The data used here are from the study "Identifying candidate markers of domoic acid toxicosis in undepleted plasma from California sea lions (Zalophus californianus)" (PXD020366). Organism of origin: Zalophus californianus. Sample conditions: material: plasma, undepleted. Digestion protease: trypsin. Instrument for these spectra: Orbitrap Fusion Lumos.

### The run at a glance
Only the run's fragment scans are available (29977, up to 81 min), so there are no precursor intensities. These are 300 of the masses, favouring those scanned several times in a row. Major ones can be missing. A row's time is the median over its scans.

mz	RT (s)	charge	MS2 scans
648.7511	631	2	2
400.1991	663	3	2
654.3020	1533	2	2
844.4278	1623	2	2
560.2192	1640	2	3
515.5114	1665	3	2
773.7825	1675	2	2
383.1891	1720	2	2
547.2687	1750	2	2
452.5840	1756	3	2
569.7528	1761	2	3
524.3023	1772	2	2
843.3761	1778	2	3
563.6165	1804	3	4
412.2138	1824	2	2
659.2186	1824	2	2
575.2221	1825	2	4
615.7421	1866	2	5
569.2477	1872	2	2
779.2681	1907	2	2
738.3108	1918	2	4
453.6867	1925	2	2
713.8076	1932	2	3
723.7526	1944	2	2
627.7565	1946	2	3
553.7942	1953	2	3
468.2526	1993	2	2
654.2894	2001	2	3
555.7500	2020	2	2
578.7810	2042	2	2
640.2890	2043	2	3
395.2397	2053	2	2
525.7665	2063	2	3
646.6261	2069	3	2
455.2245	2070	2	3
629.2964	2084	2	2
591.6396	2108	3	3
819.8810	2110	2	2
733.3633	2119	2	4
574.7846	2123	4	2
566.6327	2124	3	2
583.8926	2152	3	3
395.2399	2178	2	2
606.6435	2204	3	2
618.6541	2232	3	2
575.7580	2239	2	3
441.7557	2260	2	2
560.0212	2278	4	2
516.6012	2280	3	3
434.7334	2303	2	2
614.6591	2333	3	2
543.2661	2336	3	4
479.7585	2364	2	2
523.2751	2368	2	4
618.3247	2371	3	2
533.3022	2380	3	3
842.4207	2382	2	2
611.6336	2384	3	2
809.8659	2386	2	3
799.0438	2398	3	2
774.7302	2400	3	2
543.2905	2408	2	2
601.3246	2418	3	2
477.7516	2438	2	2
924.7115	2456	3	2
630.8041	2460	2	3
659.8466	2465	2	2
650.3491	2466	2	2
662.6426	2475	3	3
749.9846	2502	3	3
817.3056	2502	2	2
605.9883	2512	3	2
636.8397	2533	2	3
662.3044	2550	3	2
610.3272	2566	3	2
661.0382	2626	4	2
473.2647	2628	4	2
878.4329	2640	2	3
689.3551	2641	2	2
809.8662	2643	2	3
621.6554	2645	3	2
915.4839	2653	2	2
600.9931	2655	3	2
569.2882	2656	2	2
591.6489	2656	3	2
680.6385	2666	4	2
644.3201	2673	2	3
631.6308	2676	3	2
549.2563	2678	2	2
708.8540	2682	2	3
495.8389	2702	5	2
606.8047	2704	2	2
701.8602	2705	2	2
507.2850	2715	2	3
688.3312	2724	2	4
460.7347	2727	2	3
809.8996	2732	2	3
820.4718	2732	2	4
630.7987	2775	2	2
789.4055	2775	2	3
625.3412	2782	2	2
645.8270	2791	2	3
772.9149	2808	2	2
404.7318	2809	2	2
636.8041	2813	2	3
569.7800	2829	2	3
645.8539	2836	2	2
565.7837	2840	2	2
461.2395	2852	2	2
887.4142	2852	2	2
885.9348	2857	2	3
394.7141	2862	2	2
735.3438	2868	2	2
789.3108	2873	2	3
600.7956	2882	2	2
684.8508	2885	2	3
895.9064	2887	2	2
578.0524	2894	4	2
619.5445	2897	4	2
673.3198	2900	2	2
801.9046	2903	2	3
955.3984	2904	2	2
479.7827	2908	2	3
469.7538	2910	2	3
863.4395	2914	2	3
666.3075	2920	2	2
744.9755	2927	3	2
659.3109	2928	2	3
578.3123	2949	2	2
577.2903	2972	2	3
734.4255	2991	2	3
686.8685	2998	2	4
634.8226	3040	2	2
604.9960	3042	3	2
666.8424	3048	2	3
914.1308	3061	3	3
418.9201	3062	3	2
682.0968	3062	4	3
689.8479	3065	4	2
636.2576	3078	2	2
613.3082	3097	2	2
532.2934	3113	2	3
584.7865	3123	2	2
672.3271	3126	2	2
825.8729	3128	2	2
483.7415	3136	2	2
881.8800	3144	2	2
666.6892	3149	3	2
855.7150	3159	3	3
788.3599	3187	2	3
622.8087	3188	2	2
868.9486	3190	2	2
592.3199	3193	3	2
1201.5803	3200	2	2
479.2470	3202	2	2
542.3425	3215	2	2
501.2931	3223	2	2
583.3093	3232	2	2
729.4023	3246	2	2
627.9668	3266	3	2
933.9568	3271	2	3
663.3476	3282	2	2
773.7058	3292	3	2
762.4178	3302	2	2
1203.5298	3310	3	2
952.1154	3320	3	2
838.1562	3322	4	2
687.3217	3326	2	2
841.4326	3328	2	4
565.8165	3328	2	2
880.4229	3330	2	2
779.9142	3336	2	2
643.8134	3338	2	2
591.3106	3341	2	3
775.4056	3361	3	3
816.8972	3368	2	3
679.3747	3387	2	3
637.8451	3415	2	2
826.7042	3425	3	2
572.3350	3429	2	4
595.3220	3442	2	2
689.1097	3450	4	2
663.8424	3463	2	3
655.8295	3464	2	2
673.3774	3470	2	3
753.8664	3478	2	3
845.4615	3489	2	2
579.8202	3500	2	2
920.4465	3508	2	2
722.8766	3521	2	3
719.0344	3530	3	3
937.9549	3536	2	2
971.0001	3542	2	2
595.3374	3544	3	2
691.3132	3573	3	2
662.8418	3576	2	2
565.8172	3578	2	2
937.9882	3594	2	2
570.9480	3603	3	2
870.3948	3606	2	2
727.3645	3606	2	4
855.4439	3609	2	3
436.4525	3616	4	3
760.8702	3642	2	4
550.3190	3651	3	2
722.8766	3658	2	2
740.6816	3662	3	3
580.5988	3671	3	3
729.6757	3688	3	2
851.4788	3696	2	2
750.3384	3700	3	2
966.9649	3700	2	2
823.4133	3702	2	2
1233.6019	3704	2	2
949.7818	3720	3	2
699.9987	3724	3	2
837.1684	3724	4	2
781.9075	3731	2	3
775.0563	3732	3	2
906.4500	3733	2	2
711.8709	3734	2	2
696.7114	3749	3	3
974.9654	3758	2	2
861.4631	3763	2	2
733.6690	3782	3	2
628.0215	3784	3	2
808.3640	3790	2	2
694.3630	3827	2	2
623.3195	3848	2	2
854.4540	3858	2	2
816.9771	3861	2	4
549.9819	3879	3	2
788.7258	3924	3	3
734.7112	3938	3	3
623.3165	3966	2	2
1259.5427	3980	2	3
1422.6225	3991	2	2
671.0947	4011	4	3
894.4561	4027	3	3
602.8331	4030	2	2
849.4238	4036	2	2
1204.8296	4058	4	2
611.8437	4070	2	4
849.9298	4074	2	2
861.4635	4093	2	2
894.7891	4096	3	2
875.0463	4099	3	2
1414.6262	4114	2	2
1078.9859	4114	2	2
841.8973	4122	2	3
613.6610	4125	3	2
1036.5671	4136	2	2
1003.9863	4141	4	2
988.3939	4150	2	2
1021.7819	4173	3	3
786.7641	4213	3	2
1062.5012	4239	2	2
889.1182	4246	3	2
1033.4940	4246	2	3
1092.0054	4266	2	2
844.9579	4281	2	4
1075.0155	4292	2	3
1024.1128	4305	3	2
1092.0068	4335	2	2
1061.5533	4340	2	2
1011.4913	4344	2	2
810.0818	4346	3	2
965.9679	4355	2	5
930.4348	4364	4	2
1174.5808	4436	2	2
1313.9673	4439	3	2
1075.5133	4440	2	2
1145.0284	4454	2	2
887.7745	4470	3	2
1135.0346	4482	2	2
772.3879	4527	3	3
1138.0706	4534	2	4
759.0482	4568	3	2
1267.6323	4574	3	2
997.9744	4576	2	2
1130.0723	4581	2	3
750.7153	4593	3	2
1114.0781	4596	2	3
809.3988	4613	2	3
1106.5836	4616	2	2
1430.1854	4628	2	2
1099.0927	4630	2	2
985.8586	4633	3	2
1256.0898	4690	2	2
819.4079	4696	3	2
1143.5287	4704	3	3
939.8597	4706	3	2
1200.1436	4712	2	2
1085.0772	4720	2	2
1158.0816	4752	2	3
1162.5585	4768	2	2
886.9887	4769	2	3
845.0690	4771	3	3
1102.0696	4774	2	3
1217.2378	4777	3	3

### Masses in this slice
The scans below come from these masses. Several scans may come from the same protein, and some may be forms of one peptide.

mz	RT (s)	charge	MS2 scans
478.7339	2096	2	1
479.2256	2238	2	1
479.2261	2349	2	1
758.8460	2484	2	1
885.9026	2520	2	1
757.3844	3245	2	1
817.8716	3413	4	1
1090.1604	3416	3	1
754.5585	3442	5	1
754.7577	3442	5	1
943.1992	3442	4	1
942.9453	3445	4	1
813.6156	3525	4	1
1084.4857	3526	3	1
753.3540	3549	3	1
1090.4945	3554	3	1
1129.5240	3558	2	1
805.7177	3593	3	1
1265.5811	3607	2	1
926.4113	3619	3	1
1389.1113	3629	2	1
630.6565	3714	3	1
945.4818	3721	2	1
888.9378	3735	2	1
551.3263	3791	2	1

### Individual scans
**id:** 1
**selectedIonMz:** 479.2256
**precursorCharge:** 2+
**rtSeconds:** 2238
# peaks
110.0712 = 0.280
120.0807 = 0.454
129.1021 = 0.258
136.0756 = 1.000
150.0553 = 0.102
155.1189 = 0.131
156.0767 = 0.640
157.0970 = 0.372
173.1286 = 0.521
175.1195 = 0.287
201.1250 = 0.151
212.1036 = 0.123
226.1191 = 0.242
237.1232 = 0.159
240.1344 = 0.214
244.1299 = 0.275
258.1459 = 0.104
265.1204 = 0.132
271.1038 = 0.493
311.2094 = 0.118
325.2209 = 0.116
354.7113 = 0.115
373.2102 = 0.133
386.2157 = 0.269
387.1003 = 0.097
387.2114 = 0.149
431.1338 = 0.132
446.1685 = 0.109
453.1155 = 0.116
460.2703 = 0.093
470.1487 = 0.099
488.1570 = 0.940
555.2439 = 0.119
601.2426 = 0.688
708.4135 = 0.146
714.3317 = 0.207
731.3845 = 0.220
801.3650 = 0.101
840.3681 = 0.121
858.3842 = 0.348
Fragment ions:
110.07 immonium H
129.10 a2
156.08 y1
157.10 b2
173.13 int(SL-28)
201.13 int(SL)
226.12 b3-18
240.13 int(GSL-18)
244.13 b3
258.15 int(GSL)
271.10 y2
431.13 y3
446.17 int(LGC(+57.02)N(+0.98))
470.15 y4-18
488.16 y4
601.24 y5
714.33 y6
801.37 y7
840.37 y8-18
858.38 y8
Peptide: VGSLLGC(+57.02)N(+0.98)H, near certain, 99%
Protein: Hemopexin (HPX, A0A6J2C3G1)

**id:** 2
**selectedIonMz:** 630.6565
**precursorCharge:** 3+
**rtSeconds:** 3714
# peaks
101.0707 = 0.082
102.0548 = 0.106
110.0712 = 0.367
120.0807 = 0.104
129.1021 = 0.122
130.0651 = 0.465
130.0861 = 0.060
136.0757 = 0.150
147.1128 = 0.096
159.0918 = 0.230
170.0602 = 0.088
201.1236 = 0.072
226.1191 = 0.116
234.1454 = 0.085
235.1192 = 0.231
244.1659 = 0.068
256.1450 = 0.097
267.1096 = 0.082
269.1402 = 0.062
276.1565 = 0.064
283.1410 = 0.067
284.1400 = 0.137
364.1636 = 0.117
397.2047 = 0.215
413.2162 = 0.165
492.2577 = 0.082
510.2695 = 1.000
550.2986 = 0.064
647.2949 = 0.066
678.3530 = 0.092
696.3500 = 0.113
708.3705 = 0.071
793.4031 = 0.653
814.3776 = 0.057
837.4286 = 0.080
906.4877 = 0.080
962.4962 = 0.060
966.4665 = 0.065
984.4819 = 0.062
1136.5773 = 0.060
Fragment ions:
101.07 immonium Q
102.05 immonium E
110.07 immonium H
129.10 y1-18
130.09 y1-17
147.11 y1
159.09 immonium W
226.12 int(PQ)
235.12 int(PH)
256.15 int(PW-28)
267.11 int(HE)
276.16 y2
283.14 int(GPQ)
284.14 int(PW)
364.16 int(PHE)
397.20 y6^2+
413.22 y3
492.26 y4-18
510.27 y4
550.30 b6-18
647.29 int(PWPHE)
696.35 y5
793.40 y6
837.43 b8-18
906.49 y7
966.47 b9-18
984.48 b9
1136.58 y9
Peptide: LGPQATWTELPWPHEK, near certain, 99%
Protein: Hemopexin (HPX, A0A6J2C3G1)

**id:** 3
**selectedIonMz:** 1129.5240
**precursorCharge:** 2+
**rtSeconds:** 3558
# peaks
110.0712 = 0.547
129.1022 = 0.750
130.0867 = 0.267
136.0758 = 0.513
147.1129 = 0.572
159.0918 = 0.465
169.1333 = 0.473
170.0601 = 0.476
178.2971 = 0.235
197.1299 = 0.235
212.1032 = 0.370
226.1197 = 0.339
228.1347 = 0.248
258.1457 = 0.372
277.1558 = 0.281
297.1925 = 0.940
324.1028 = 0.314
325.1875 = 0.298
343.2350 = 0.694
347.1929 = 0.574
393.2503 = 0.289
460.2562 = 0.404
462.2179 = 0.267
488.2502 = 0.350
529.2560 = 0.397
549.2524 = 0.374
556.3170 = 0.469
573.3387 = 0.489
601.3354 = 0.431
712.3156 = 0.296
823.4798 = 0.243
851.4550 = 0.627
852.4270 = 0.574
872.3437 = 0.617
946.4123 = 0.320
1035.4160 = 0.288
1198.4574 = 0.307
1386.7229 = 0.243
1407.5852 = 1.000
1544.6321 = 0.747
Fragment ions:
110.07 immonium H
129.10 y1-18
130.09 y1-17
136.08 immonium Y
147.11 y1
212.10 b3
258.15 y2-18
277.16 int(LY)
297.19 a4
324.10 int(YC(+57.02))
325.19 b4
347.19 y3
460.26 a5
462.22 y4
488.25 b5
549.25 y5
573.34 a6
601.34 b6
712.32 y6
872.34 y7
1035.42 y8
1407.59 y12
1544.63 y13
Peptide: GPGLYLIHGSDLYC(+57.02)YSDAEK, near certain, 99%
Protein: Hemopexin (HPX, A0A6J2C3G1)

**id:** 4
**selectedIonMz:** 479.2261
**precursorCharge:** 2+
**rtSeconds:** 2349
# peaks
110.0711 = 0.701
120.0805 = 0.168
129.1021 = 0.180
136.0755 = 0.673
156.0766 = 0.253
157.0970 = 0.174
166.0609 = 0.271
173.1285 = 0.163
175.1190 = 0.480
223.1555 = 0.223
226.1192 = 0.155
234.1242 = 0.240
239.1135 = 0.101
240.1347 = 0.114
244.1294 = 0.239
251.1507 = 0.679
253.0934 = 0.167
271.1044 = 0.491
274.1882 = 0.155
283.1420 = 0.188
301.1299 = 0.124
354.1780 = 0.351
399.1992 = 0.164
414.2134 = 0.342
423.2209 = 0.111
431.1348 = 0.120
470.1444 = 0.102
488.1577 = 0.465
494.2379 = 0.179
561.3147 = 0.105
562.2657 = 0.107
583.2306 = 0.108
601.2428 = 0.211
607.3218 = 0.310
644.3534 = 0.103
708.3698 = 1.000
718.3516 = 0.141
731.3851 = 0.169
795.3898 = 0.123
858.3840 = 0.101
The same precursor as scan 1, but 2 min later. Shared peaks include scan 1's b2, b3, y1, y2, y3, y4, y5 and y8.
Fragment ions:
110.07 immonium H
129.10 a2
156.08 y1
157.10 b2
226.12 b3-18
244.13 b3
253.09 y2-18
271.10 y2
431.13 y3
470.14 y4-18
488.16 y4
601.24 y5
858.38 y8
Peptide: VGSLLGC(+57.02)N(+0.98)H, near certain, 99%
Protein: Hemopexin (HPX, A0A6J2C3G1)

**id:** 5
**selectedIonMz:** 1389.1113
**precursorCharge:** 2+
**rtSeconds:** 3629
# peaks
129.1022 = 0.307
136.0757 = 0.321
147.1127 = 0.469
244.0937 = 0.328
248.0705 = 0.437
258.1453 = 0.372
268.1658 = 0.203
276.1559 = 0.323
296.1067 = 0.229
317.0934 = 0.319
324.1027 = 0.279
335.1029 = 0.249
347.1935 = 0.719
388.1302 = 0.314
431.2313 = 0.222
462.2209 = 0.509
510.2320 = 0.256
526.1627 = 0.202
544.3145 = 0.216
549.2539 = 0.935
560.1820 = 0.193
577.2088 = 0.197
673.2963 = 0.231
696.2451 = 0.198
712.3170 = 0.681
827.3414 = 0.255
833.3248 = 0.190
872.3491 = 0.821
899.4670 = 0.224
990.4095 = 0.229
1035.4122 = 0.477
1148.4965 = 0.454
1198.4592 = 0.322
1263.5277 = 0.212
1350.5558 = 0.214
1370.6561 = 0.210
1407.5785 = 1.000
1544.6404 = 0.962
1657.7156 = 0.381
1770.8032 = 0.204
Compared with scan 3, this peptide measures about 519.17 Da heavier. Recurring here: scan 3's y3, y4, y5, y6, y7, y8, y12 and y13.
Fragment ions:
129.10 y1-18
136.08 immonium Y
147.11 y1
248.07 b2
258.15 y2-18
268.17 int(PGL)
276.16 y2
296.11 int(YC(+57.02)-28)
317.09 b3-18
324.10 int(YC(+57.02))
335.10 b3
347.19 y3
388.13 b4-18
431.23 int(PGLY)
462.22 y4
526.16 int(C(+57.02)YSD)
544.31 int(PGLYL)
549.25 y5
560.18 b6-17
577.21 b6
712.32 y6
827.34 b9-17
872.35 y7
990.41 b10-17
1035.41 y8
1148.50 y9
1263.53 y10
1350.56 y11
1370.66 b13
1407.58 y12
1544.64 y13
1657.72 y14
1770.80 y15
Peptide: SC(+57.02)SANGPGLYLIHGSDLYC(+57.02)YSDAEK, near certain, 99%
Protein: Hemopexin (HPX, A0A6J2C3G1)

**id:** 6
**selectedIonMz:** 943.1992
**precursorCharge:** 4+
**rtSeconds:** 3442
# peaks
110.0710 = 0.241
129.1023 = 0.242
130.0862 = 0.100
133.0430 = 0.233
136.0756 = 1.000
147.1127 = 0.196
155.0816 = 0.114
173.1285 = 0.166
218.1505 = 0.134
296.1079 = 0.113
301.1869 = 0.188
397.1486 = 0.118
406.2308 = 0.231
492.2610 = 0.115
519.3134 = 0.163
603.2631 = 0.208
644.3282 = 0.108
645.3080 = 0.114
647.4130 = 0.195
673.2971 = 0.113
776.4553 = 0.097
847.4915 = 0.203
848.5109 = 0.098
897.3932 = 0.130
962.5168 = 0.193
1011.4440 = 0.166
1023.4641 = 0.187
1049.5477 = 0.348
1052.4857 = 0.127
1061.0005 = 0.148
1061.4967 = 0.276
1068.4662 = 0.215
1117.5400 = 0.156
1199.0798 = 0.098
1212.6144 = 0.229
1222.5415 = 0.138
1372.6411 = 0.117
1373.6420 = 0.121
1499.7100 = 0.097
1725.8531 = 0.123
Fragment ions:
110.07 immonium H
129.10 y1-18
130.09 y1-17
133.04 immonium C(cam)
136.08 immonium Y
147.11 y1
155.08 int(GP)
173.13 a2
218.15 y2
301.19 y3-18
397.15 int(HGSD)
406.23 y4
492.26 b5
519.31 y5
603.26 b13-17^2+
647.41 y6
776.46 y7
847.49 y8
897.39 b9
962.52 y9
1011.44 b10
1049.55 y10
1052.49 b21-17^2+
1061.00 b21^2+
1061.50 b21^2+ M+1
1068.47 b11
1117.54 b22^2+
1199.08 b23^2+
1212.61 y11
1222.54 b13
1372.64 y12
1373.64 y12 M+1
Peptide: SLGPHSC(+57.02)SANGPGLYLIHGSDLYC(+57.02)YSDAEKLSTAK isolated at M+1, near certain, 99%
Protein: Hemopexin (HPX, A0A6J2C3G1)

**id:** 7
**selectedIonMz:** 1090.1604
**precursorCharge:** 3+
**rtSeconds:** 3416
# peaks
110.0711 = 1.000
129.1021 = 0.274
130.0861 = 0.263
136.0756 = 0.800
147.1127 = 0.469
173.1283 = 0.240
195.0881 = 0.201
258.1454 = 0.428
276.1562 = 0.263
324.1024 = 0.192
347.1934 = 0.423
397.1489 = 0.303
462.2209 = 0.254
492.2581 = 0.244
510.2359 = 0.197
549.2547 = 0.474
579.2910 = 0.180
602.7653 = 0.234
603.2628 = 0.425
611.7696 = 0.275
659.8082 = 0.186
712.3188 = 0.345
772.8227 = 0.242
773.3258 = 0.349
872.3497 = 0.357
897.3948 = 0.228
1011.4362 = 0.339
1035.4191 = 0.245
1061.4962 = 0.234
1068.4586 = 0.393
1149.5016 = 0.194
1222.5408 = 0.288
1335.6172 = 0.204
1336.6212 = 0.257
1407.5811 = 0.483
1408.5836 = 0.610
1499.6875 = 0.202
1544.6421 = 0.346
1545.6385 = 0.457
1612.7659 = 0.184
Compared with scan 5, the neutral mass is about 491.25 Da heavier. Recurring here: that scan's y3, y4, y5, y6, y7, y8, y12 and y13. Shifted by that mass: that scan's b6 to 1068.46 (b11 here).
Fragment ions:
110.07 immonium H
129.10 y1-18
130.09 y1-17
136.08 immonium Y
147.11 y1
173.13 a2
195.09 int(HG)
258.15 b3
276.16 y2
324.10 int(YC(+57.02))
347.19 y3
397.15 int(HGSD)
462.22 y4
492.26 b5
549.25 y5
579.29 b6
602.77 b13-18^2+
603.26 b13-17^2+
611.77 b13^2+
712.32 y6
772.82 y13^2+
773.33 y13^2+ M+1
872.35 y7
897.39 b9
1011.44 b10
1035.42 y8
1068.46 b11
1222.54 b13
1335.62 b14
1336.62 b14 M+1
1407.58 y12
1408.58 y12 M+1
1544.64 y13
1545.64 y13 M+1
Peptide: SLGPHSC(+57.02)SANGPGLYLIHGSDLYC(+57.02)YSDAEK, near certain, 99%
Protein: Hemopexin (HPX, A0A6J2C3G1)

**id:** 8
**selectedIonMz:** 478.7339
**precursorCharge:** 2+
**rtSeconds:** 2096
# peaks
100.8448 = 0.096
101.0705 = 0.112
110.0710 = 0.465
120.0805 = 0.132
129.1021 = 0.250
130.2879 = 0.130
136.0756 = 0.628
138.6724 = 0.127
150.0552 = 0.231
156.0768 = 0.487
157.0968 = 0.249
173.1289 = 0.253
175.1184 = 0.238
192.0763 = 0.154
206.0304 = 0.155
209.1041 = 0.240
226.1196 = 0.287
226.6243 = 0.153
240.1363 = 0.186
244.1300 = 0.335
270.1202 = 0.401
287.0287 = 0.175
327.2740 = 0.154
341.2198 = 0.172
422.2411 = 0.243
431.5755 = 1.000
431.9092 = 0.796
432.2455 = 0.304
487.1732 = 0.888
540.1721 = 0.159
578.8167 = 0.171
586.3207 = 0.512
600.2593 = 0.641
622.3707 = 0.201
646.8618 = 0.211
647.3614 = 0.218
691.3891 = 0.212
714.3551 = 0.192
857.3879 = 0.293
Against scan 1, the neutral mass is about 0.98 Da lighter. Shared peaks include that scan's b2, b3 and y1. Shifted by that mass: scan 1's y2 to 270.12, y4 to 487.17, y5 to 600.26, y8 to 857.39.
Fragment ions:
110.07 immonium H
129.10 a2
156.08 y1
157.10 b2
226.12 b3-18
244.13 b3
270.12 y2
487.17 y4
600.26 y5
857.39 y8
Peptide: VGSLLGC(+57.02)NH, near certain, 99%
Protein: Hemopexin (HPX, A0A6J2C3G1)

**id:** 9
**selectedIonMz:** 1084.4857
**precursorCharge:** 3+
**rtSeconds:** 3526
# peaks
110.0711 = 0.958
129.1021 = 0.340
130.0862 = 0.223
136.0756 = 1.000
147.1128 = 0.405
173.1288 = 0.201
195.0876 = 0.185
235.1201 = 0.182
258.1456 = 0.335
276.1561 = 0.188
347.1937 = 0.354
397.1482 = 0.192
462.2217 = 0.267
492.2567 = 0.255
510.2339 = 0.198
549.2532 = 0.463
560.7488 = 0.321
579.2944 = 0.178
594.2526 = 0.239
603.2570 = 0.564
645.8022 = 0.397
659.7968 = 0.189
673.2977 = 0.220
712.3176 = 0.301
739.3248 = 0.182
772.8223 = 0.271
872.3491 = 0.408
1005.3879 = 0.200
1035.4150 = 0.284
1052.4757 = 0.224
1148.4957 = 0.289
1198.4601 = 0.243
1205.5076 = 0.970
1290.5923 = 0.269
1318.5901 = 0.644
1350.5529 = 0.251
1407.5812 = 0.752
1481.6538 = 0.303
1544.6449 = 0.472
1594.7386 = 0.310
Against scan 7, this peptide measures about 17.02 Da lighter. Recurring here: scan 7's y4, y5, y6, y7, y8, y12, y13 and y13^2+. Shifted by that mass, divided by the ion's charge: scan 7's b13 to 1205.51, b13^2+ to 603.26, b14 to 1318.59.
Fragment ions:
110.07 immonium H
129.10 y1-18
130.09 y1-17
136.08 immonium Y
147.11 y1
173.13 a2
195.09 int(HG)
235.12 int(PH)
258.15 b3
276.16 y2
347.19 y3
397.15 int(HGSD)
462.22 y4
492.26 b5
549.25 y5
579.29 b6
594.25 b13-18^2+
603.26 b13^2+
659.80 b14^2+
712.32 y6
739.32 b7
772.82 y13^2+
872.35 y7
1035.42 y8
1052.48 b21^2+
1205.51 b13
1290.59 a14
1318.59 b14
1350.55 y11
1407.58 y12
1481.65 b15
1544.64 y13
1594.74 b16
Peptide: SLGPHSC(+57.02)SAN(-17.03)GPGLYLIHGSDLYC(+57.02)YSDAEK, likely, 65%
Protein: Hemopexin (HPX, A0A6J2C3G1), if the peptide is right

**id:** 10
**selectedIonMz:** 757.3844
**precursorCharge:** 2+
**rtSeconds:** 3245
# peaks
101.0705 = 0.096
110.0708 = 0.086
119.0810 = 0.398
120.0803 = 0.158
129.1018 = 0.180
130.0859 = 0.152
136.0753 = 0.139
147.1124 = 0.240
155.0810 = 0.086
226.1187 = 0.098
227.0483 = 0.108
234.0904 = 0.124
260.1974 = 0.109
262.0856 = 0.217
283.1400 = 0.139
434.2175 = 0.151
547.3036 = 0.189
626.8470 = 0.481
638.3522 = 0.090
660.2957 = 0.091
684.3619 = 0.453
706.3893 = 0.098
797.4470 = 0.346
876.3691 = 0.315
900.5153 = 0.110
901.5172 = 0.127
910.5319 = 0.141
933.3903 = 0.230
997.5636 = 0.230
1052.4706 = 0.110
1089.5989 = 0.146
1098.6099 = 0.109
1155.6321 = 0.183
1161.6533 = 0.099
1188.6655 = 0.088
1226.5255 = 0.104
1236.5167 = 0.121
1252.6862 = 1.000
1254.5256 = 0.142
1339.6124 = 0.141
Fragment ions:
110.07 immonium H
155.08 int(PG)
234.09 a2
262.09 b2
434.22 y4
547.30 y5
626.85 y12^2+
684.36 y6
797.45 y7
910.53 y8
997.56 y9
1098.61 y10
1155.63 y11
1252.69 y12
Peptide: TC(+57.02)PGTSLLHIMAGR, near certain, 99%
Protein: Hemopexin (HPX, A0A6J2C3G1)

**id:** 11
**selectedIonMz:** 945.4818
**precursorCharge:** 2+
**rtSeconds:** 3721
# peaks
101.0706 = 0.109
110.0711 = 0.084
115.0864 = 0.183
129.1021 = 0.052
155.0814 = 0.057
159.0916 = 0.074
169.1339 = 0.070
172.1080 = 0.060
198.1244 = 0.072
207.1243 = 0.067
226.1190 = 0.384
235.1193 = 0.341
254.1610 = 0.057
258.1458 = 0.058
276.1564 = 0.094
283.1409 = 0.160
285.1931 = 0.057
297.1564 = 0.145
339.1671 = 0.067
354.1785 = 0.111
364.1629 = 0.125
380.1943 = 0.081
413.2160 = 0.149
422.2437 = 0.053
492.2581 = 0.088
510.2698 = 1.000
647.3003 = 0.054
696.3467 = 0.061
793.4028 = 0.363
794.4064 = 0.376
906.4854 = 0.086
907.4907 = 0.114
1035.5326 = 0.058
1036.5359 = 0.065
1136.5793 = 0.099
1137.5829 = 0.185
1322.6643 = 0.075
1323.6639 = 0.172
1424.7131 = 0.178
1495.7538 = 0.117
Same neutral mass as scan 2, at another charge and at about the same time. Recurring here: scan 2's y2, y3, y4, y5, y6, y7 and y9.
Fragment ions:
101.07 immonium Q
110.07 immonium H
129.10 y1-18
159.09 immonium W
258.15 y2-18
276.16 y2
283.14 int(GPQ)
297.16 int(PQA)
354.18 int(GPQA)
364.16 int(PHE)
413.22 y3
492.26 y4-18
510.27 y4
647.30 int(PWPHE)
696.35 y5
793.40 y6
906.49 y7
1035.53 y8
1036.54 y8 M+1
1136.58 y9
1322.66 y10
Peptide: LGPQATWTELPWPHEK, near certain, 99%
Protein: Hemopexin (HPX, A0A6J2C3G1)

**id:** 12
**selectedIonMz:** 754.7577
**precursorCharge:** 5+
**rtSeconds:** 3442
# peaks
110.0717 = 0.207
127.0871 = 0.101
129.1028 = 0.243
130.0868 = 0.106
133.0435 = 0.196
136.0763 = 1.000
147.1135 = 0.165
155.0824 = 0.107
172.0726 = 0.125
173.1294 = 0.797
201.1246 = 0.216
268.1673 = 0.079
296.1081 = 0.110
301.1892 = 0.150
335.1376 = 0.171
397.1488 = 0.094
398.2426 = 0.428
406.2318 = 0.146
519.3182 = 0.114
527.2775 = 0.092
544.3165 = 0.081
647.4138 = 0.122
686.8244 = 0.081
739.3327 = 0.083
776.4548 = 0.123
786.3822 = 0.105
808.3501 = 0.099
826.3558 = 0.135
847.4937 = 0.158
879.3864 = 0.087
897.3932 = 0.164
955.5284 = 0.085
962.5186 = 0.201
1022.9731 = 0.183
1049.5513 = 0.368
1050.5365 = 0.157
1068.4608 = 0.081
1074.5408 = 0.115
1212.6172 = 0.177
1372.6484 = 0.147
Fragment ions:
110.07 immonium H
127.09 int(GP-28)
129.10 y1-18
130.09 y1-17
133.04 immonium C(cam)
136.08 immonium Y
147.11 y1
155.08 int(GP)
172.07 int(NG)
173.13 a2
201.12 b2
268.17 int(LGP)
301.19 y3-18
397.15 int(HGSD)
406.23 y4
519.32 y5
544.32 int(PGLYL)
647.41 y6
686.82 y12^2+
776.45 y7
808.35 b8-18
826.36 b8
847.49 y8
879.39 b9-18
897.39 b9
962.52 y9
1022.97 y18^2+
1049.55 y10
1068.46 b11
1212.62 y11
1372.65 y12
Peptide: SLGPHSC(+57.02)SANGPGLYLIHGSDLYC(+57.02)YSDAEKLSTAK isolated at M+1, very likely, 85%
Protein: Hemopexin (HPX, A0A6J2C3G1)

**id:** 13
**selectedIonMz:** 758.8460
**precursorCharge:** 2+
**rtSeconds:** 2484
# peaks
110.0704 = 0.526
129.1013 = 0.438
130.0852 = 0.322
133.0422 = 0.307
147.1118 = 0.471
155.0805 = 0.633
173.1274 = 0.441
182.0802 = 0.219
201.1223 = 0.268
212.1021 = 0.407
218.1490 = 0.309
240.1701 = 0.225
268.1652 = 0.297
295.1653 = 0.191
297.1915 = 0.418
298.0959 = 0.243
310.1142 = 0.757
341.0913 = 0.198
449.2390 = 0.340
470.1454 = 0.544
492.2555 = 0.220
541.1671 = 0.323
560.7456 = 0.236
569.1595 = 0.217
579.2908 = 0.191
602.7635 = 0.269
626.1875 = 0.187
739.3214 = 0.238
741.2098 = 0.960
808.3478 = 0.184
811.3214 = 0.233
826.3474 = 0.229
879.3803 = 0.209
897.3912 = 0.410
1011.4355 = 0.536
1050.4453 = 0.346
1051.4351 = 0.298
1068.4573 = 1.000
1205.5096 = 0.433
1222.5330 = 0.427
Against scan 7, the neutral mass is about 1751.78 Da lighter. The peaks in common include that scan's b5, b6, b9, b10, b11 and b13.
Fragment ions:
110.07 immonium H
133.04 immonium C(cam)
155.08 int(GP)
173.13 a2
182.08 y1
201.12 b2
212.10 int(GPG)
268.17 int(LGP)
295.17 y2
449.24 y4
492.26 b5
579.29 b6
602.76 b13-18^2+
739.32 b7
808.35 b8-18
826.35 b8
879.38 b9-18
897.39 b9
1011.44 b10
1050.45 b11-18
1051.44 b11-17
1068.46 b11
1205.51 b13-17
1222.53 b13
Peptide: SLGPHSC(+57.02)SANGPGLY, near certain, 99%
Protein: Hemopexin (HPX, A0A6J2C3G1)

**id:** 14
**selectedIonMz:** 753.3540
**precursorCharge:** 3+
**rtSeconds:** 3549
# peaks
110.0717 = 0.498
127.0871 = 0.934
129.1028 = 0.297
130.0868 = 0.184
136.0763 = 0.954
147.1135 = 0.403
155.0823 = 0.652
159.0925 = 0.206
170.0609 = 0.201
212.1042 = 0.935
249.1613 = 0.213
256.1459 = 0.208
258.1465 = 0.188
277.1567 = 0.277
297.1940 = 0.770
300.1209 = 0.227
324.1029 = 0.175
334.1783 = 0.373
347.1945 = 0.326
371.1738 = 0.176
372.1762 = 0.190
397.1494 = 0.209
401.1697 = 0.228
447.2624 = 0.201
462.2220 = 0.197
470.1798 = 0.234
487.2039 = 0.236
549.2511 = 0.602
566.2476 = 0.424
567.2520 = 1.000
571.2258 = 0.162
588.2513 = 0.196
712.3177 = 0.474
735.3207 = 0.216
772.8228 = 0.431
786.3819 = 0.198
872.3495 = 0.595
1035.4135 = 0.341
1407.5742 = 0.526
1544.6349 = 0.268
Same neutral mass as scan 3, in a different charge state and at about the same time. Recurring here: scan 3's y3, y4, y5, y6, y7, y8, y12 and y13.
Fragment ions:
110.07 immonium H
127.09 a2
129.10 y1-18
130.09 y1-17
136.08 immonium Y
147.11 y1
155.08 b2
212.10 b3
249.16 int(LY-28)
258.15 y2-18
277.16 int(LY)
324.10 int(YC(+57.02))
334.18 int(GLY)
347.19 y3
397.15 int(HGSD)
447.26 int(GLYL)
462.22 y4
549.25 y5
712.32 y6
772.82 y13^2+
872.35 y7
1035.41 y8
1407.57 y12
1544.63 y13
Peptide: GPGLYLIHGSDLYC(+57.02)YSDAEK, near certain, 99%
Protein: Hemopexin (HPX, A0A6J2C3G1)

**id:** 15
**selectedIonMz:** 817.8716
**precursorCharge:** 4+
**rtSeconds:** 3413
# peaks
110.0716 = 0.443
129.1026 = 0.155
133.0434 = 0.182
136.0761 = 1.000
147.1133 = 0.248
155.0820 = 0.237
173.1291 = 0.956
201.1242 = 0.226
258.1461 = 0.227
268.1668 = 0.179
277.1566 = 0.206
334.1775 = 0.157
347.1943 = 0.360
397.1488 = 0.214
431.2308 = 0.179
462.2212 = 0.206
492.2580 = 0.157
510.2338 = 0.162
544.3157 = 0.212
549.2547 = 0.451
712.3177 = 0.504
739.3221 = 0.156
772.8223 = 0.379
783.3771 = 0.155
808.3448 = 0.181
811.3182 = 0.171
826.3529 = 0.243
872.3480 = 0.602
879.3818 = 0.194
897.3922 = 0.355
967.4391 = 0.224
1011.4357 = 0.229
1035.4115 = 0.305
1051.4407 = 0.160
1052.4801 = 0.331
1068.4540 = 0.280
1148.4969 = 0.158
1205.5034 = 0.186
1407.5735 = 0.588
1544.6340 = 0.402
The same neutral mass as scan 7, at another charge and at about the same time. The peaks in common include that scan's y4, y5, y6, y7, y8, y12, y13 and y13^2+.
Fragment ions:
110.07 immonium H
129.10 y1-18
133.04 immonium C(cam)
136.08 immonium Y
147.11 y1
155.08 int(GP)
173.13 a2
201.12 b2
258.15 b3
268.17 int(LGP)
277.16 int(LY)
334.18 int(GLY)
347.19 y3
397.15 int(HGSD)
431.23 int(PGLY)
462.22 y4
492.26 b5
544.32 int(PGLYL)
549.25 y5
712.32 y6
739.32 b7
772.82 y13^2+
808.34 b8-18
826.35 b8
872.35 y7
879.38 b9-18
897.39 b9
967.44 y16^2+
1011.44 b10
1035.41 y8
1068.45 b11
1148.50 y9
1205.50 b13-17
1407.57 y12
1544.63 y13
Peptide: SLGPHSC(+57.02)SANGPGLYLIHGSDLYC(+57.02)YSDAEK, near certain, 99%
Protein: Hemopexin (HPX, A0A6J2C3G1)

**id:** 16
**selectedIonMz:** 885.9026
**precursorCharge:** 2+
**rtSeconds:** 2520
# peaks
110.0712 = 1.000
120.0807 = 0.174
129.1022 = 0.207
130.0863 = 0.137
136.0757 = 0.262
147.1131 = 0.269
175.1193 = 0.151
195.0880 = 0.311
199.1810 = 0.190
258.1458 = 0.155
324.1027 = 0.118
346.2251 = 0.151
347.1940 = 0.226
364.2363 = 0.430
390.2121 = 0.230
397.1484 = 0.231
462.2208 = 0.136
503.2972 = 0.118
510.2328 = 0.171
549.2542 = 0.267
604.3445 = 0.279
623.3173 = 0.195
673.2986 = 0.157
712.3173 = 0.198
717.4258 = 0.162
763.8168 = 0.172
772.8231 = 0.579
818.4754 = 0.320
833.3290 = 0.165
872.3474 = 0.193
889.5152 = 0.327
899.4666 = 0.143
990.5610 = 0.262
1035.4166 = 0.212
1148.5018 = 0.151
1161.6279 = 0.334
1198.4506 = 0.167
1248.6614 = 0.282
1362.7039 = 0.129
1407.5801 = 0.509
Compared with scan 3, the neutral mass is about 487.24 Da lighter. Recurring here: scan 3's y1, y3, y4, y5, y6, y7, y8 and y12.
Fragment ions:
110.07 immonium H
129.10 y1-18
130.09 y1-17
136.08 immonium Y
147.11 y1
195.09 int(HG)
199.18 a2
258.15 y2-18
324.10 int(YC(+57.02))
346.23 b3-18
347.19 y3
364.24 b3
397.15 int(HGSD)
462.22 y4
549.25 y5
623.32 b6
712.32 y6
763.82 y13-18^2+
772.82 y13^2+
872.35 y7
899.47 b8
1035.42 y8
1148.50 y9
1407.58 y12
Peptide: LIHGSDLYC(+57.02)YSDAEK, near certain, 99%
Protein: Hemopexin (HPX, A0A6J2C3G1)

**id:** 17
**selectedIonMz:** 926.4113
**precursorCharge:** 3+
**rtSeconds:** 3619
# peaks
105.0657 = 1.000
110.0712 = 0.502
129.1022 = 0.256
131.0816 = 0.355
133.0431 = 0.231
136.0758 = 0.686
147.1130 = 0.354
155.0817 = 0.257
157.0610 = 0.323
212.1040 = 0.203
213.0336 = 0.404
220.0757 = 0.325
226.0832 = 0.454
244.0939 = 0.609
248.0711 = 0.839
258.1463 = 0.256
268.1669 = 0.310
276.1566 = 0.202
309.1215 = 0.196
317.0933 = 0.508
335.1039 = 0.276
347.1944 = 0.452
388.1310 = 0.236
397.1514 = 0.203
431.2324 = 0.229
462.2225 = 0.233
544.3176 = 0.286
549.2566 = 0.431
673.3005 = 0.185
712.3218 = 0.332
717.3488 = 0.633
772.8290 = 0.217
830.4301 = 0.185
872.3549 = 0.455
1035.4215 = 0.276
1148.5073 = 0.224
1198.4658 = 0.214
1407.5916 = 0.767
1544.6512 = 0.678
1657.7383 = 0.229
Same neutral mass as scan 5, at another charge and at about the same time. Shared peaks include that scan's y5, y6, y7, y8, y9, y12, y13 and y14.
Fragment ions:
110.07 immonium H
129.10 y1-18
133.04 immonium C(cam)
136.08 immonium Y
147.11 y1
155.08 int(GP)
212.10 int(GPG)
220.08 a2
248.07 b2
258.15 y2-18
268.17 int(PGL)
276.16 y2
317.09 b3-18
335.10 b3
347.19 y3
388.13 b4-18
397.15 int(HGSD)
431.23 int(PGLY)
462.22 y4
544.32 int(PGLYL)
549.26 y5
712.32 y6
772.83 y13^2+
872.35 y7
1035.42 y8
1148.51 y9
1407.59 y12
1544.65 y13
1657.74 y14
Peptide: SC(+57.02)SANGPGLYLIHGSDLYC(+57.02)YSDAEK, near certain, 99%
Protein: Hemopexin (HPX, A0A6J2C3G1)

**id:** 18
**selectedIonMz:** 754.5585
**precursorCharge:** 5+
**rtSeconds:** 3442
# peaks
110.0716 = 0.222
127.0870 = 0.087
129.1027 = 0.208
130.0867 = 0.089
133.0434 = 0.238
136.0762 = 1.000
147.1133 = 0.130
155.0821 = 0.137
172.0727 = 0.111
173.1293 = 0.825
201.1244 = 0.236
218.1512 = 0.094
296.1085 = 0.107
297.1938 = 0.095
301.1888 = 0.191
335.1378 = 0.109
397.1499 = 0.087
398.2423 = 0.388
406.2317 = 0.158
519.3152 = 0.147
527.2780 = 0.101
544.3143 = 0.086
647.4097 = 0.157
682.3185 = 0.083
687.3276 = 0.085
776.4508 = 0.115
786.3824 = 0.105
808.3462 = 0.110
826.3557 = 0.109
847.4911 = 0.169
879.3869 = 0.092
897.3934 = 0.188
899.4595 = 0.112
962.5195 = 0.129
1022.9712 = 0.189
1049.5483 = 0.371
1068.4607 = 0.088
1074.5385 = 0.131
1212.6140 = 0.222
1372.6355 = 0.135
Compared with scan 7, this peptide measures about 500.30 Da heavier. Shared peaks include that scan's b9, b11 and y1. Moved by the same mass: that scan's y2 to 776.45 (y7 here), y3 to 847.49 (y8 here), y4 to 962.52 (y9 here), y5 to 1049.55 (y10 here), y6 to 1212.61 (y11 here).
Fragment ions:
110.07 immonium H
127.09 int(GP-28)
129.10 y1-18
130.09 y1-17
133.04 immonium C(cam)
136.08 immonium Y
147.11 y1
155.08 int(GP)
172.07 int(NG)
173.13 a2
201.12 b2
218.15 y2
301.19 y3-18
397.15 int(HGSD)
406.23 y4
519.32 y5
544.31 int(PGLYL)
647.41 y6
682.32 y18^3+
776.45 y7
808.35 b8-18
826.36 b8
847.49 y8
879.39 b9-18
897.39 b9
962.52 y9
1022.97 y18^2+
1049.55 y10
1068.46 b11
1212.61 y11
1372.64 y12
Peptide: SLGPHSC(+57.02)SANGPGLYLIHGSDLYC(+57.02)YSDAEKLSTAK, very likely, 90%
Protein: Hemopexin (HPX, A0A6J2C3G1)

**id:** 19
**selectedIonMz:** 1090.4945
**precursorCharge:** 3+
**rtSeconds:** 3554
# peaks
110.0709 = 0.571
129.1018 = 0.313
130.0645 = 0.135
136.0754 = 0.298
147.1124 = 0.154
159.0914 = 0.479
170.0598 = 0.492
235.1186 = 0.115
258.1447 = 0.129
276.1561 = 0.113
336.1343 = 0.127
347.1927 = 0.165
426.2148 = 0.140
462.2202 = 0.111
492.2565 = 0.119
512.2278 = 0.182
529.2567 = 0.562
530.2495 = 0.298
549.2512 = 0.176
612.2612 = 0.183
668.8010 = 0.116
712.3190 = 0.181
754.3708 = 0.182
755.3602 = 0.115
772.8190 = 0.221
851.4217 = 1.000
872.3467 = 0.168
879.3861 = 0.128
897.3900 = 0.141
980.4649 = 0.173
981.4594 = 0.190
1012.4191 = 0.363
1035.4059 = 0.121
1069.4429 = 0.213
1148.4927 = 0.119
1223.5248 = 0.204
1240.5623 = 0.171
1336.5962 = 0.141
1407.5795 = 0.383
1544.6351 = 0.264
Relative to scan 7, this peptide measures about 1.00 Da heavier. The peaks in common include scan 7's y4, y5, y6, y7, y8, y12, y13 and y13^2+. Shifted by that mass, divided by the ion's charge: that scan's b10 to 1012.42, b11 to 1069.44, b13 to 1223.52, b13^2+ to 612.26, b14 to 1336.60.
Fragment ions:
110.07 immonium H
129.10 y1-18
136.08 immonium Y
147.11 y1
235.12 int(PH)
258.14 b3
276.16 y2
347.19 y3
462.22 y4
492.26 b5
549.25 y5
612.26 b13^2+
668.80 b14^2+
712.32 y6
772.82 y13^2+
872.35 y7
879.39 b9-18
897.39 b9
1012.42 b10
1035.41 y8
1069.44 b11
1148.49 y9
1223.52 b13
1336.60 b14
1407.58 y12
1544.64 y13
Peptide: SLGPHSC(+57.02)SAN(+0.98)GPGLYLIHGSDLYC(+57.02)YSDAEK, very likely, 90%
Protein: Hemopexin (HPX, A0A6J2C3G1)

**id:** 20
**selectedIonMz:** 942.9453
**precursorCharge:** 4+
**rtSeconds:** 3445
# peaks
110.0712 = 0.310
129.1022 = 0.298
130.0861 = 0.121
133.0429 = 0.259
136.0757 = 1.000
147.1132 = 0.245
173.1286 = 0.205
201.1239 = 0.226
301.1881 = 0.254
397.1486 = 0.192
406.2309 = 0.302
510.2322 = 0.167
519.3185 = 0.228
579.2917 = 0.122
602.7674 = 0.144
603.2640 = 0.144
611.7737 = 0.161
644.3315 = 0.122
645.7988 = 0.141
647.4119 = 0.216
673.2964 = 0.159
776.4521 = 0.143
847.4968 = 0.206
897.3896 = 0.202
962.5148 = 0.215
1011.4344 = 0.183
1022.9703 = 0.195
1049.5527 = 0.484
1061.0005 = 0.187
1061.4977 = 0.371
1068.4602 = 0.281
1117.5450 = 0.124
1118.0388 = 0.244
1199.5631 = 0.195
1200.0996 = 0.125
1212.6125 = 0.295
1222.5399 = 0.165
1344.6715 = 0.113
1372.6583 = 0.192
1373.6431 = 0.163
The same neutral mass as scan 18, at another charge and at about the same time. The peaks in common include scan 18's y6, y7, y8, y9, y10, y11, y12 and y18^2+.
Fragment ions:
110.07 immonium H
129.10 y1-18
130.09 y1-17
133.04 immonium C(cam)
136.08 immonium Y
147.11 y1
173.13 a2
201.12 b2
301.19 y3-18
397.15 int(HGSD)
406.23 y4
519.32 y5
579.29 b6
602.77 b13-18^2+
603.26 b13-17^2+
611.77 b13^2+
647.41 y6
776.45 y7
847.50 y8
897.39 b9
962.51 y9
1011.43 b10
1022.97 y18^2+
1049.55 y10
1061.00 b21^2+
1061.50 b21^2+ M+1
1068.46 b11
1117.55 b22^2+
1118.04 b22^2+ M+1
1212.61 y11
1222.54 b13
1372.66 y12
Peptide: SLGPHSC(+57.02)SANGPGLYLIHGSDLYC(+57.02)YSDAEKLSTAK, near certain, 99%
Protein: Hemopexin (HPX, A0A6J2C3G1)

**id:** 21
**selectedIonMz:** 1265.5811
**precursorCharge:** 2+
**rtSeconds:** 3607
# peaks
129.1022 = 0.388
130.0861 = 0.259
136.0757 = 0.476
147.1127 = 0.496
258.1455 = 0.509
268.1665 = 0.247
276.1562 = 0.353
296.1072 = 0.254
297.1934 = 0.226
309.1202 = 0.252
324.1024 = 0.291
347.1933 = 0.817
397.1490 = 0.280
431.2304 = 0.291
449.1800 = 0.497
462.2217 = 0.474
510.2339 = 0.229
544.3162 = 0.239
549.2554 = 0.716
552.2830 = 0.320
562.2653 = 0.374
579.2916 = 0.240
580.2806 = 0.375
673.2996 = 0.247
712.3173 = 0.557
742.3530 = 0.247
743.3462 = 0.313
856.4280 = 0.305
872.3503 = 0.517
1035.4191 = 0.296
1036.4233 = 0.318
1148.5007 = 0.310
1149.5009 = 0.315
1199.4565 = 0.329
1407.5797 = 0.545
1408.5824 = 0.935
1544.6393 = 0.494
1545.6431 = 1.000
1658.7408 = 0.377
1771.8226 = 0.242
Relative to scan 5, this peptide measures about 247.06 Da lighter. Recurring here: scan 5's y4, y5, y6, y7, y8, y9, y12 and y13.
Fragment ions:
129.10 y1-18
130.09 y1-17
136.08 immonium Y
147.11 y1
258.15 y2-18
268.17 int(PGL)
276.16 y2
296.11 int(YC(+57.02)-28)
324.10 int(YC(+57.02))
347.19 y3
397.15 int(HGSD)
431.23 int(PGLY)
462.22 y4
544.32 int(PGLYL)
549.26 y5
579.29 b7-18
580.28 b7-17
712.32 y6
742.35 b8-18
743.35 b8-17
856.43 b9-17
872.35 y7
1035.42 y8
1036.42 y8 M+1
1148.50 y9
1149.50 y9 M+1
1407.58 y12
1408.58 y12 M+1
1544.64 y13
Peptide: SANGPGLYLIHGSDLYC(+57.02)YSDAEK, near certain, 99%
Protein: Hemopexin (HPX, A0A6J2C3G1)

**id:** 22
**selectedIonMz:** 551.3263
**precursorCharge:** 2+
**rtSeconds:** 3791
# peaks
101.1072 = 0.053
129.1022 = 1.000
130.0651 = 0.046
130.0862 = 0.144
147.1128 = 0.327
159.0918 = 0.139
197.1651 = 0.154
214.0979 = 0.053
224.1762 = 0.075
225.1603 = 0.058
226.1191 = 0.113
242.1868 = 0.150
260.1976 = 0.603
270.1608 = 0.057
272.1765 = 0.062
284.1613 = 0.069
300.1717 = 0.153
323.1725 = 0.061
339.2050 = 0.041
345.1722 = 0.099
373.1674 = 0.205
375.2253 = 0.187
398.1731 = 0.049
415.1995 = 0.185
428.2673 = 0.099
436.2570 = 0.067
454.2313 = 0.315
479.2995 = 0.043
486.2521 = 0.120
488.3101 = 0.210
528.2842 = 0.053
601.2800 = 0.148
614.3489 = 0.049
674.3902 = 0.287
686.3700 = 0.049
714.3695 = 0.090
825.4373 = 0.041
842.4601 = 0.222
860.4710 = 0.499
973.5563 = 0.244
Fragment ions:
101.11 a1
129.10 y1-18
130.09 y1-17
147.11 y1
159.09 immonium W
224.18 b2-18
225.16 b2-17
242.19 b2
260.20 y2
272.18 int(LW-28)
300.17 int(LW)
345.17 int(WW-28)
373.17 int(WW)
375.23 y3
415.20 int(WLD)
428.27 b3
486.25 int(LWW)
488.31 y4
528.28 int(WLDL)
601.28 int(WWLD)
614.35 b4
674.39 y5
825.44 b6-17
842.46 b6
860.47 y6
973.56 y7
Peptide: KLWWLDLK, near certain, 99%
Protein: Hemopexin (HPX, A0A6J2C3G1)

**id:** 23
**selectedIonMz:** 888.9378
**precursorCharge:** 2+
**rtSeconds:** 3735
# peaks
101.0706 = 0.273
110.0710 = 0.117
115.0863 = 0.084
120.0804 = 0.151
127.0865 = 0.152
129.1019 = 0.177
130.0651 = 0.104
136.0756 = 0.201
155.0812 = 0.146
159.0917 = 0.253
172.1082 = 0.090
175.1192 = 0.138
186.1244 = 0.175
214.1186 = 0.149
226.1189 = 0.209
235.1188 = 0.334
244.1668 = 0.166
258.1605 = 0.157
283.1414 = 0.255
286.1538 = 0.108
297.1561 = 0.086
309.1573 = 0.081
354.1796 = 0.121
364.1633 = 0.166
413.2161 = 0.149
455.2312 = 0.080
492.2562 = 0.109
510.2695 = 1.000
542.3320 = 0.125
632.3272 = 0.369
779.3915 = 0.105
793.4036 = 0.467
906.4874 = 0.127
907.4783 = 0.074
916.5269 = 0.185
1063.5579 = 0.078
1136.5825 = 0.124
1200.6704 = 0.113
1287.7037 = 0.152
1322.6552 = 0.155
Compared with scan 2, this peptide measures about 113.09 Da lighter. Shared peaks include that scan's y3, y4, y6, y7 and y9.
Fragment ions:
101.07 immonium Q
110.07 immonium H
127.09 a2
129.10 y1-18
155.08 b2
159.09 immonium W
226.12 int(PQ)
235.12 int(PH)
283.14 b3
297.16 int(PQA)
354.18 b4
364.16 int(PHE)
413.22 y3
455.23 b5
492.26 y4-18
510.27 y4
793.40 y6
906.49 y7
1136.58 y9
1322.66 y10
Peptide: GPQATWTELPWPHEK, near certain, 99%
Protein: Hemopexin (HPX, A0A6J2C3G1)

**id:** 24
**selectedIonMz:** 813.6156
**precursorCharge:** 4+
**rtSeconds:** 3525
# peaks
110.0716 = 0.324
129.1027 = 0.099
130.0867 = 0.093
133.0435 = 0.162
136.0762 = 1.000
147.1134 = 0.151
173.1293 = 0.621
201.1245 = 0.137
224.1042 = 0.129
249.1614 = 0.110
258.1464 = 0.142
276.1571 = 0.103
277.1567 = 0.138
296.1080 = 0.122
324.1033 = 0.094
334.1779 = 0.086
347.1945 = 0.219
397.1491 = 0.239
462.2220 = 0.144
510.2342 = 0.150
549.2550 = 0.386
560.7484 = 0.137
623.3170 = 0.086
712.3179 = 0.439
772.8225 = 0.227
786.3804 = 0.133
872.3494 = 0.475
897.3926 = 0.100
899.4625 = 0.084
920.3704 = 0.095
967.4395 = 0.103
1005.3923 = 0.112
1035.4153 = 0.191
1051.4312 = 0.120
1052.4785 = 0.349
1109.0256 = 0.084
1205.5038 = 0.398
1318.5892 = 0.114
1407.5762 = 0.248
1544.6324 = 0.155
Against scan 15, this peptide measures about 17.02 Da lighter. Shared peaks include scan 15's y5, y6, y7, y8, y12, y13, y13^2+ and y16^2+. Moved by the same mass: that scan's b11 to 1051.43.
Fragment ions:
110.07 immonium H
129.10 y1-18
130.09 y1-17
133.04 immonium C(cam)
136.08 immonium Y
147.11 y1
173.13 a2
201.12 b2
249.16 int(LY-28)
258.15 b3
276.16 y2
277.16 int(LY)
296.11 int(YC(+57.02)-28)
324.10 int(YC(+57.02))
334.18 int(GLY)
347.19 y3
397.15 int(HGSD)
462.22 y4
549.26 y5
712.32 y6
772.82 y13^2+
872.35 y7
897.39 b9
967.44 y16^2+
1035.42 y8
1051.43 b11
1052.48 b21^2+
1109.03 b22^2+
1205.50 b13
1318.59 b14
1407.58 y12
1544.63 y13
Peptide: SLGPHSC(+57.02)SAN(-17.03)GPGLYLIHGSDLYC(+57.02)YSDAEK, likely, 70%
Protein: Hemopexin (HPX, A0A6J2C3G1), if the peptide is right

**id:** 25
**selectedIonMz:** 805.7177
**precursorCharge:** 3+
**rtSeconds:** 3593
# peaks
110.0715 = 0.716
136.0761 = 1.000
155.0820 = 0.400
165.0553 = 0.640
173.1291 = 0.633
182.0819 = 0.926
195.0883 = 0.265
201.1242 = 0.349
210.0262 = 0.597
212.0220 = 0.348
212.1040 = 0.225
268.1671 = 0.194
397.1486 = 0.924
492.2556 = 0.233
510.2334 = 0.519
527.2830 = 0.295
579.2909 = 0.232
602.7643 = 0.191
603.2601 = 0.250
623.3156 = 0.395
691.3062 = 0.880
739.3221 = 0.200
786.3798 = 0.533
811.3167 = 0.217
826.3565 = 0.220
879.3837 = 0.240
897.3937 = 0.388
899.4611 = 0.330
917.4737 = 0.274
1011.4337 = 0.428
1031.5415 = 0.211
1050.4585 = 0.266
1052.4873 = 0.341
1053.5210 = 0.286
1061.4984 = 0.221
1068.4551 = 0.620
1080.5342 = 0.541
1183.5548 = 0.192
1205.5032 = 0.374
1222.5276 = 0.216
Relative to scan 15, this peptide measures about 853.33 Da lighter. Shared peaks include that scan's b2, b5, b7, b8, b9, b10 and b11. Shifted by that mass: scan 15's y8 to 182.08 (y1 here), y13 to 691.31 (y6 here).
Fragment ions:
110.07 immonium H
136.08 immonium Y
155.08 int(GP)
173.13 a2
182.08 y1
195.09 int(HG)
201.12 b2
212.10 int(GPG)
268.17 int(LGP)
397.15 int(HGSD)
492.26 b5
579.29 b6
602.76 b13-18^2+
603.26 b13-17^2+
691.31 y6
739.32 b7
786.38 y7-18
826.36 b8
879.38 b9-18
897.39 b9
899.46 y8-18
917.47 y8
1011.43 b10
1052.49 b21-17^2+
1068.46 b11
1080.53 y9
1205.50 b13-17
1222.53 b13
Peptide: SLGPHSC(+57.02)SANGPGLYLIHGSDLY, near certain, 99%
Protein: Hemopexin (HPX, A0A6J2C3G1)

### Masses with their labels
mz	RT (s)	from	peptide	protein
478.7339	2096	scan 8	VGSLLGC(+57.02)NH	HPX
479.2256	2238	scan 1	VGSLLGC(+57.02)N(+0.98)H	HPX
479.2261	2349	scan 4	VGSLLGC(+57.02)N(+0.98)H	HPX
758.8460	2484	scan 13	SLGPHSC(+57.02)SANGPGLY	HPX
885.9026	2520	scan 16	LIHGSDLYC(+57.02)YSDAEK	HPX
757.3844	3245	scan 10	TC(+57.02)PGTSLLHIMAGR	HPX
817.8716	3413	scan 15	SLGPHSC(+57.02)SANGPGLYLIHGSDLYC(+57.02)YSDAEK	HPX
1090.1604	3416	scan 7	SLGPHSC(+57.02)SANGPGLYLIHGSDLYC(+57.02)YSDAEK	HPX
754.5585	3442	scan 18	SLGPHSC(+57.02)SANGPGLYLIHGSDLYC(+57.02)YSDAEKLSTAK	HPX
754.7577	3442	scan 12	SLGPHSC(+57.02)SANGPGLYLIHGSDLYC(+57.02)YSDAEKLSTAK isolated at M+1	HPX
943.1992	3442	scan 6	SLGPHSC(+57.02)SANGPGLYLIHGSDLYC(+57.02)YSDAEKLSTAK isolated at M+1	HPX
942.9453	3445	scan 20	SLGPHSC(+57.02)SANGPGLYLIHGSDLYC(+57.02)YSDAEKLSTAK	HPX
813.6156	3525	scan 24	SLGPHSC(+57.02)SAN(-17.03)GPGLYLIHGSDLYC(+57.02)YSDAEK (uncertain)	HPX, if the peptide is right
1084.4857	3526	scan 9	SLGPHSC(+57.02)SAN(-17.03)GPGLYLIHGSDLYC(+57.02)YSDAEK (uncertain)	HPX, if the peptide is right
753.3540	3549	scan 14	GPGLYLIHGSDLYC(+57.02)YSDAEK	HPX
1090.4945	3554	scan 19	SLGPHSC(+57.02)SAN(+0.98)GPGLYLIHGSDLYC(+57.02)YSDAEK	HPX
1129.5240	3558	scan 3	GPGLYLIHGSDLYC(+57.02)YSDAEK	HPX
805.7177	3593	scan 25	SLGPHSC(+57.02)SANGPGLYLIHGSDLY	HPX
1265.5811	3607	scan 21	SANGPGLYLIHGSDLYC(+57.02)YSDAEK	HPX
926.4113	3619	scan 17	SC(+57.02)SANGPGLYLIHGSDLYC(+57.02)YSDAEK	HPX
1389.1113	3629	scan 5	SC(+57.02)SANGPGLYLIHGSDLYC(+57.02)YSDAEK	HPX
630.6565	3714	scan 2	LGPQATWTELPWPHEK	HPX
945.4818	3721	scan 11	LGPQATWTELPWPHEK	HPX
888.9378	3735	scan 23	GPQATWTELPWPHEK	HPX
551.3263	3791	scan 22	KLWWLDLK	HPX

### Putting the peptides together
- Scans 1, 2, 3, 4, 5, 6, 7, 8, 10, 11, 12, 13, 14, 15, 16, 17, 18, 19, 20, 21, 22, 23 and 25: 13 peptides of Hemopexin (HPX, A0A6J2C3G1). These scans cover residues 366-403, 413-447 and 455-463 of its 463 residues. Scans 9 and 24 may belong here too.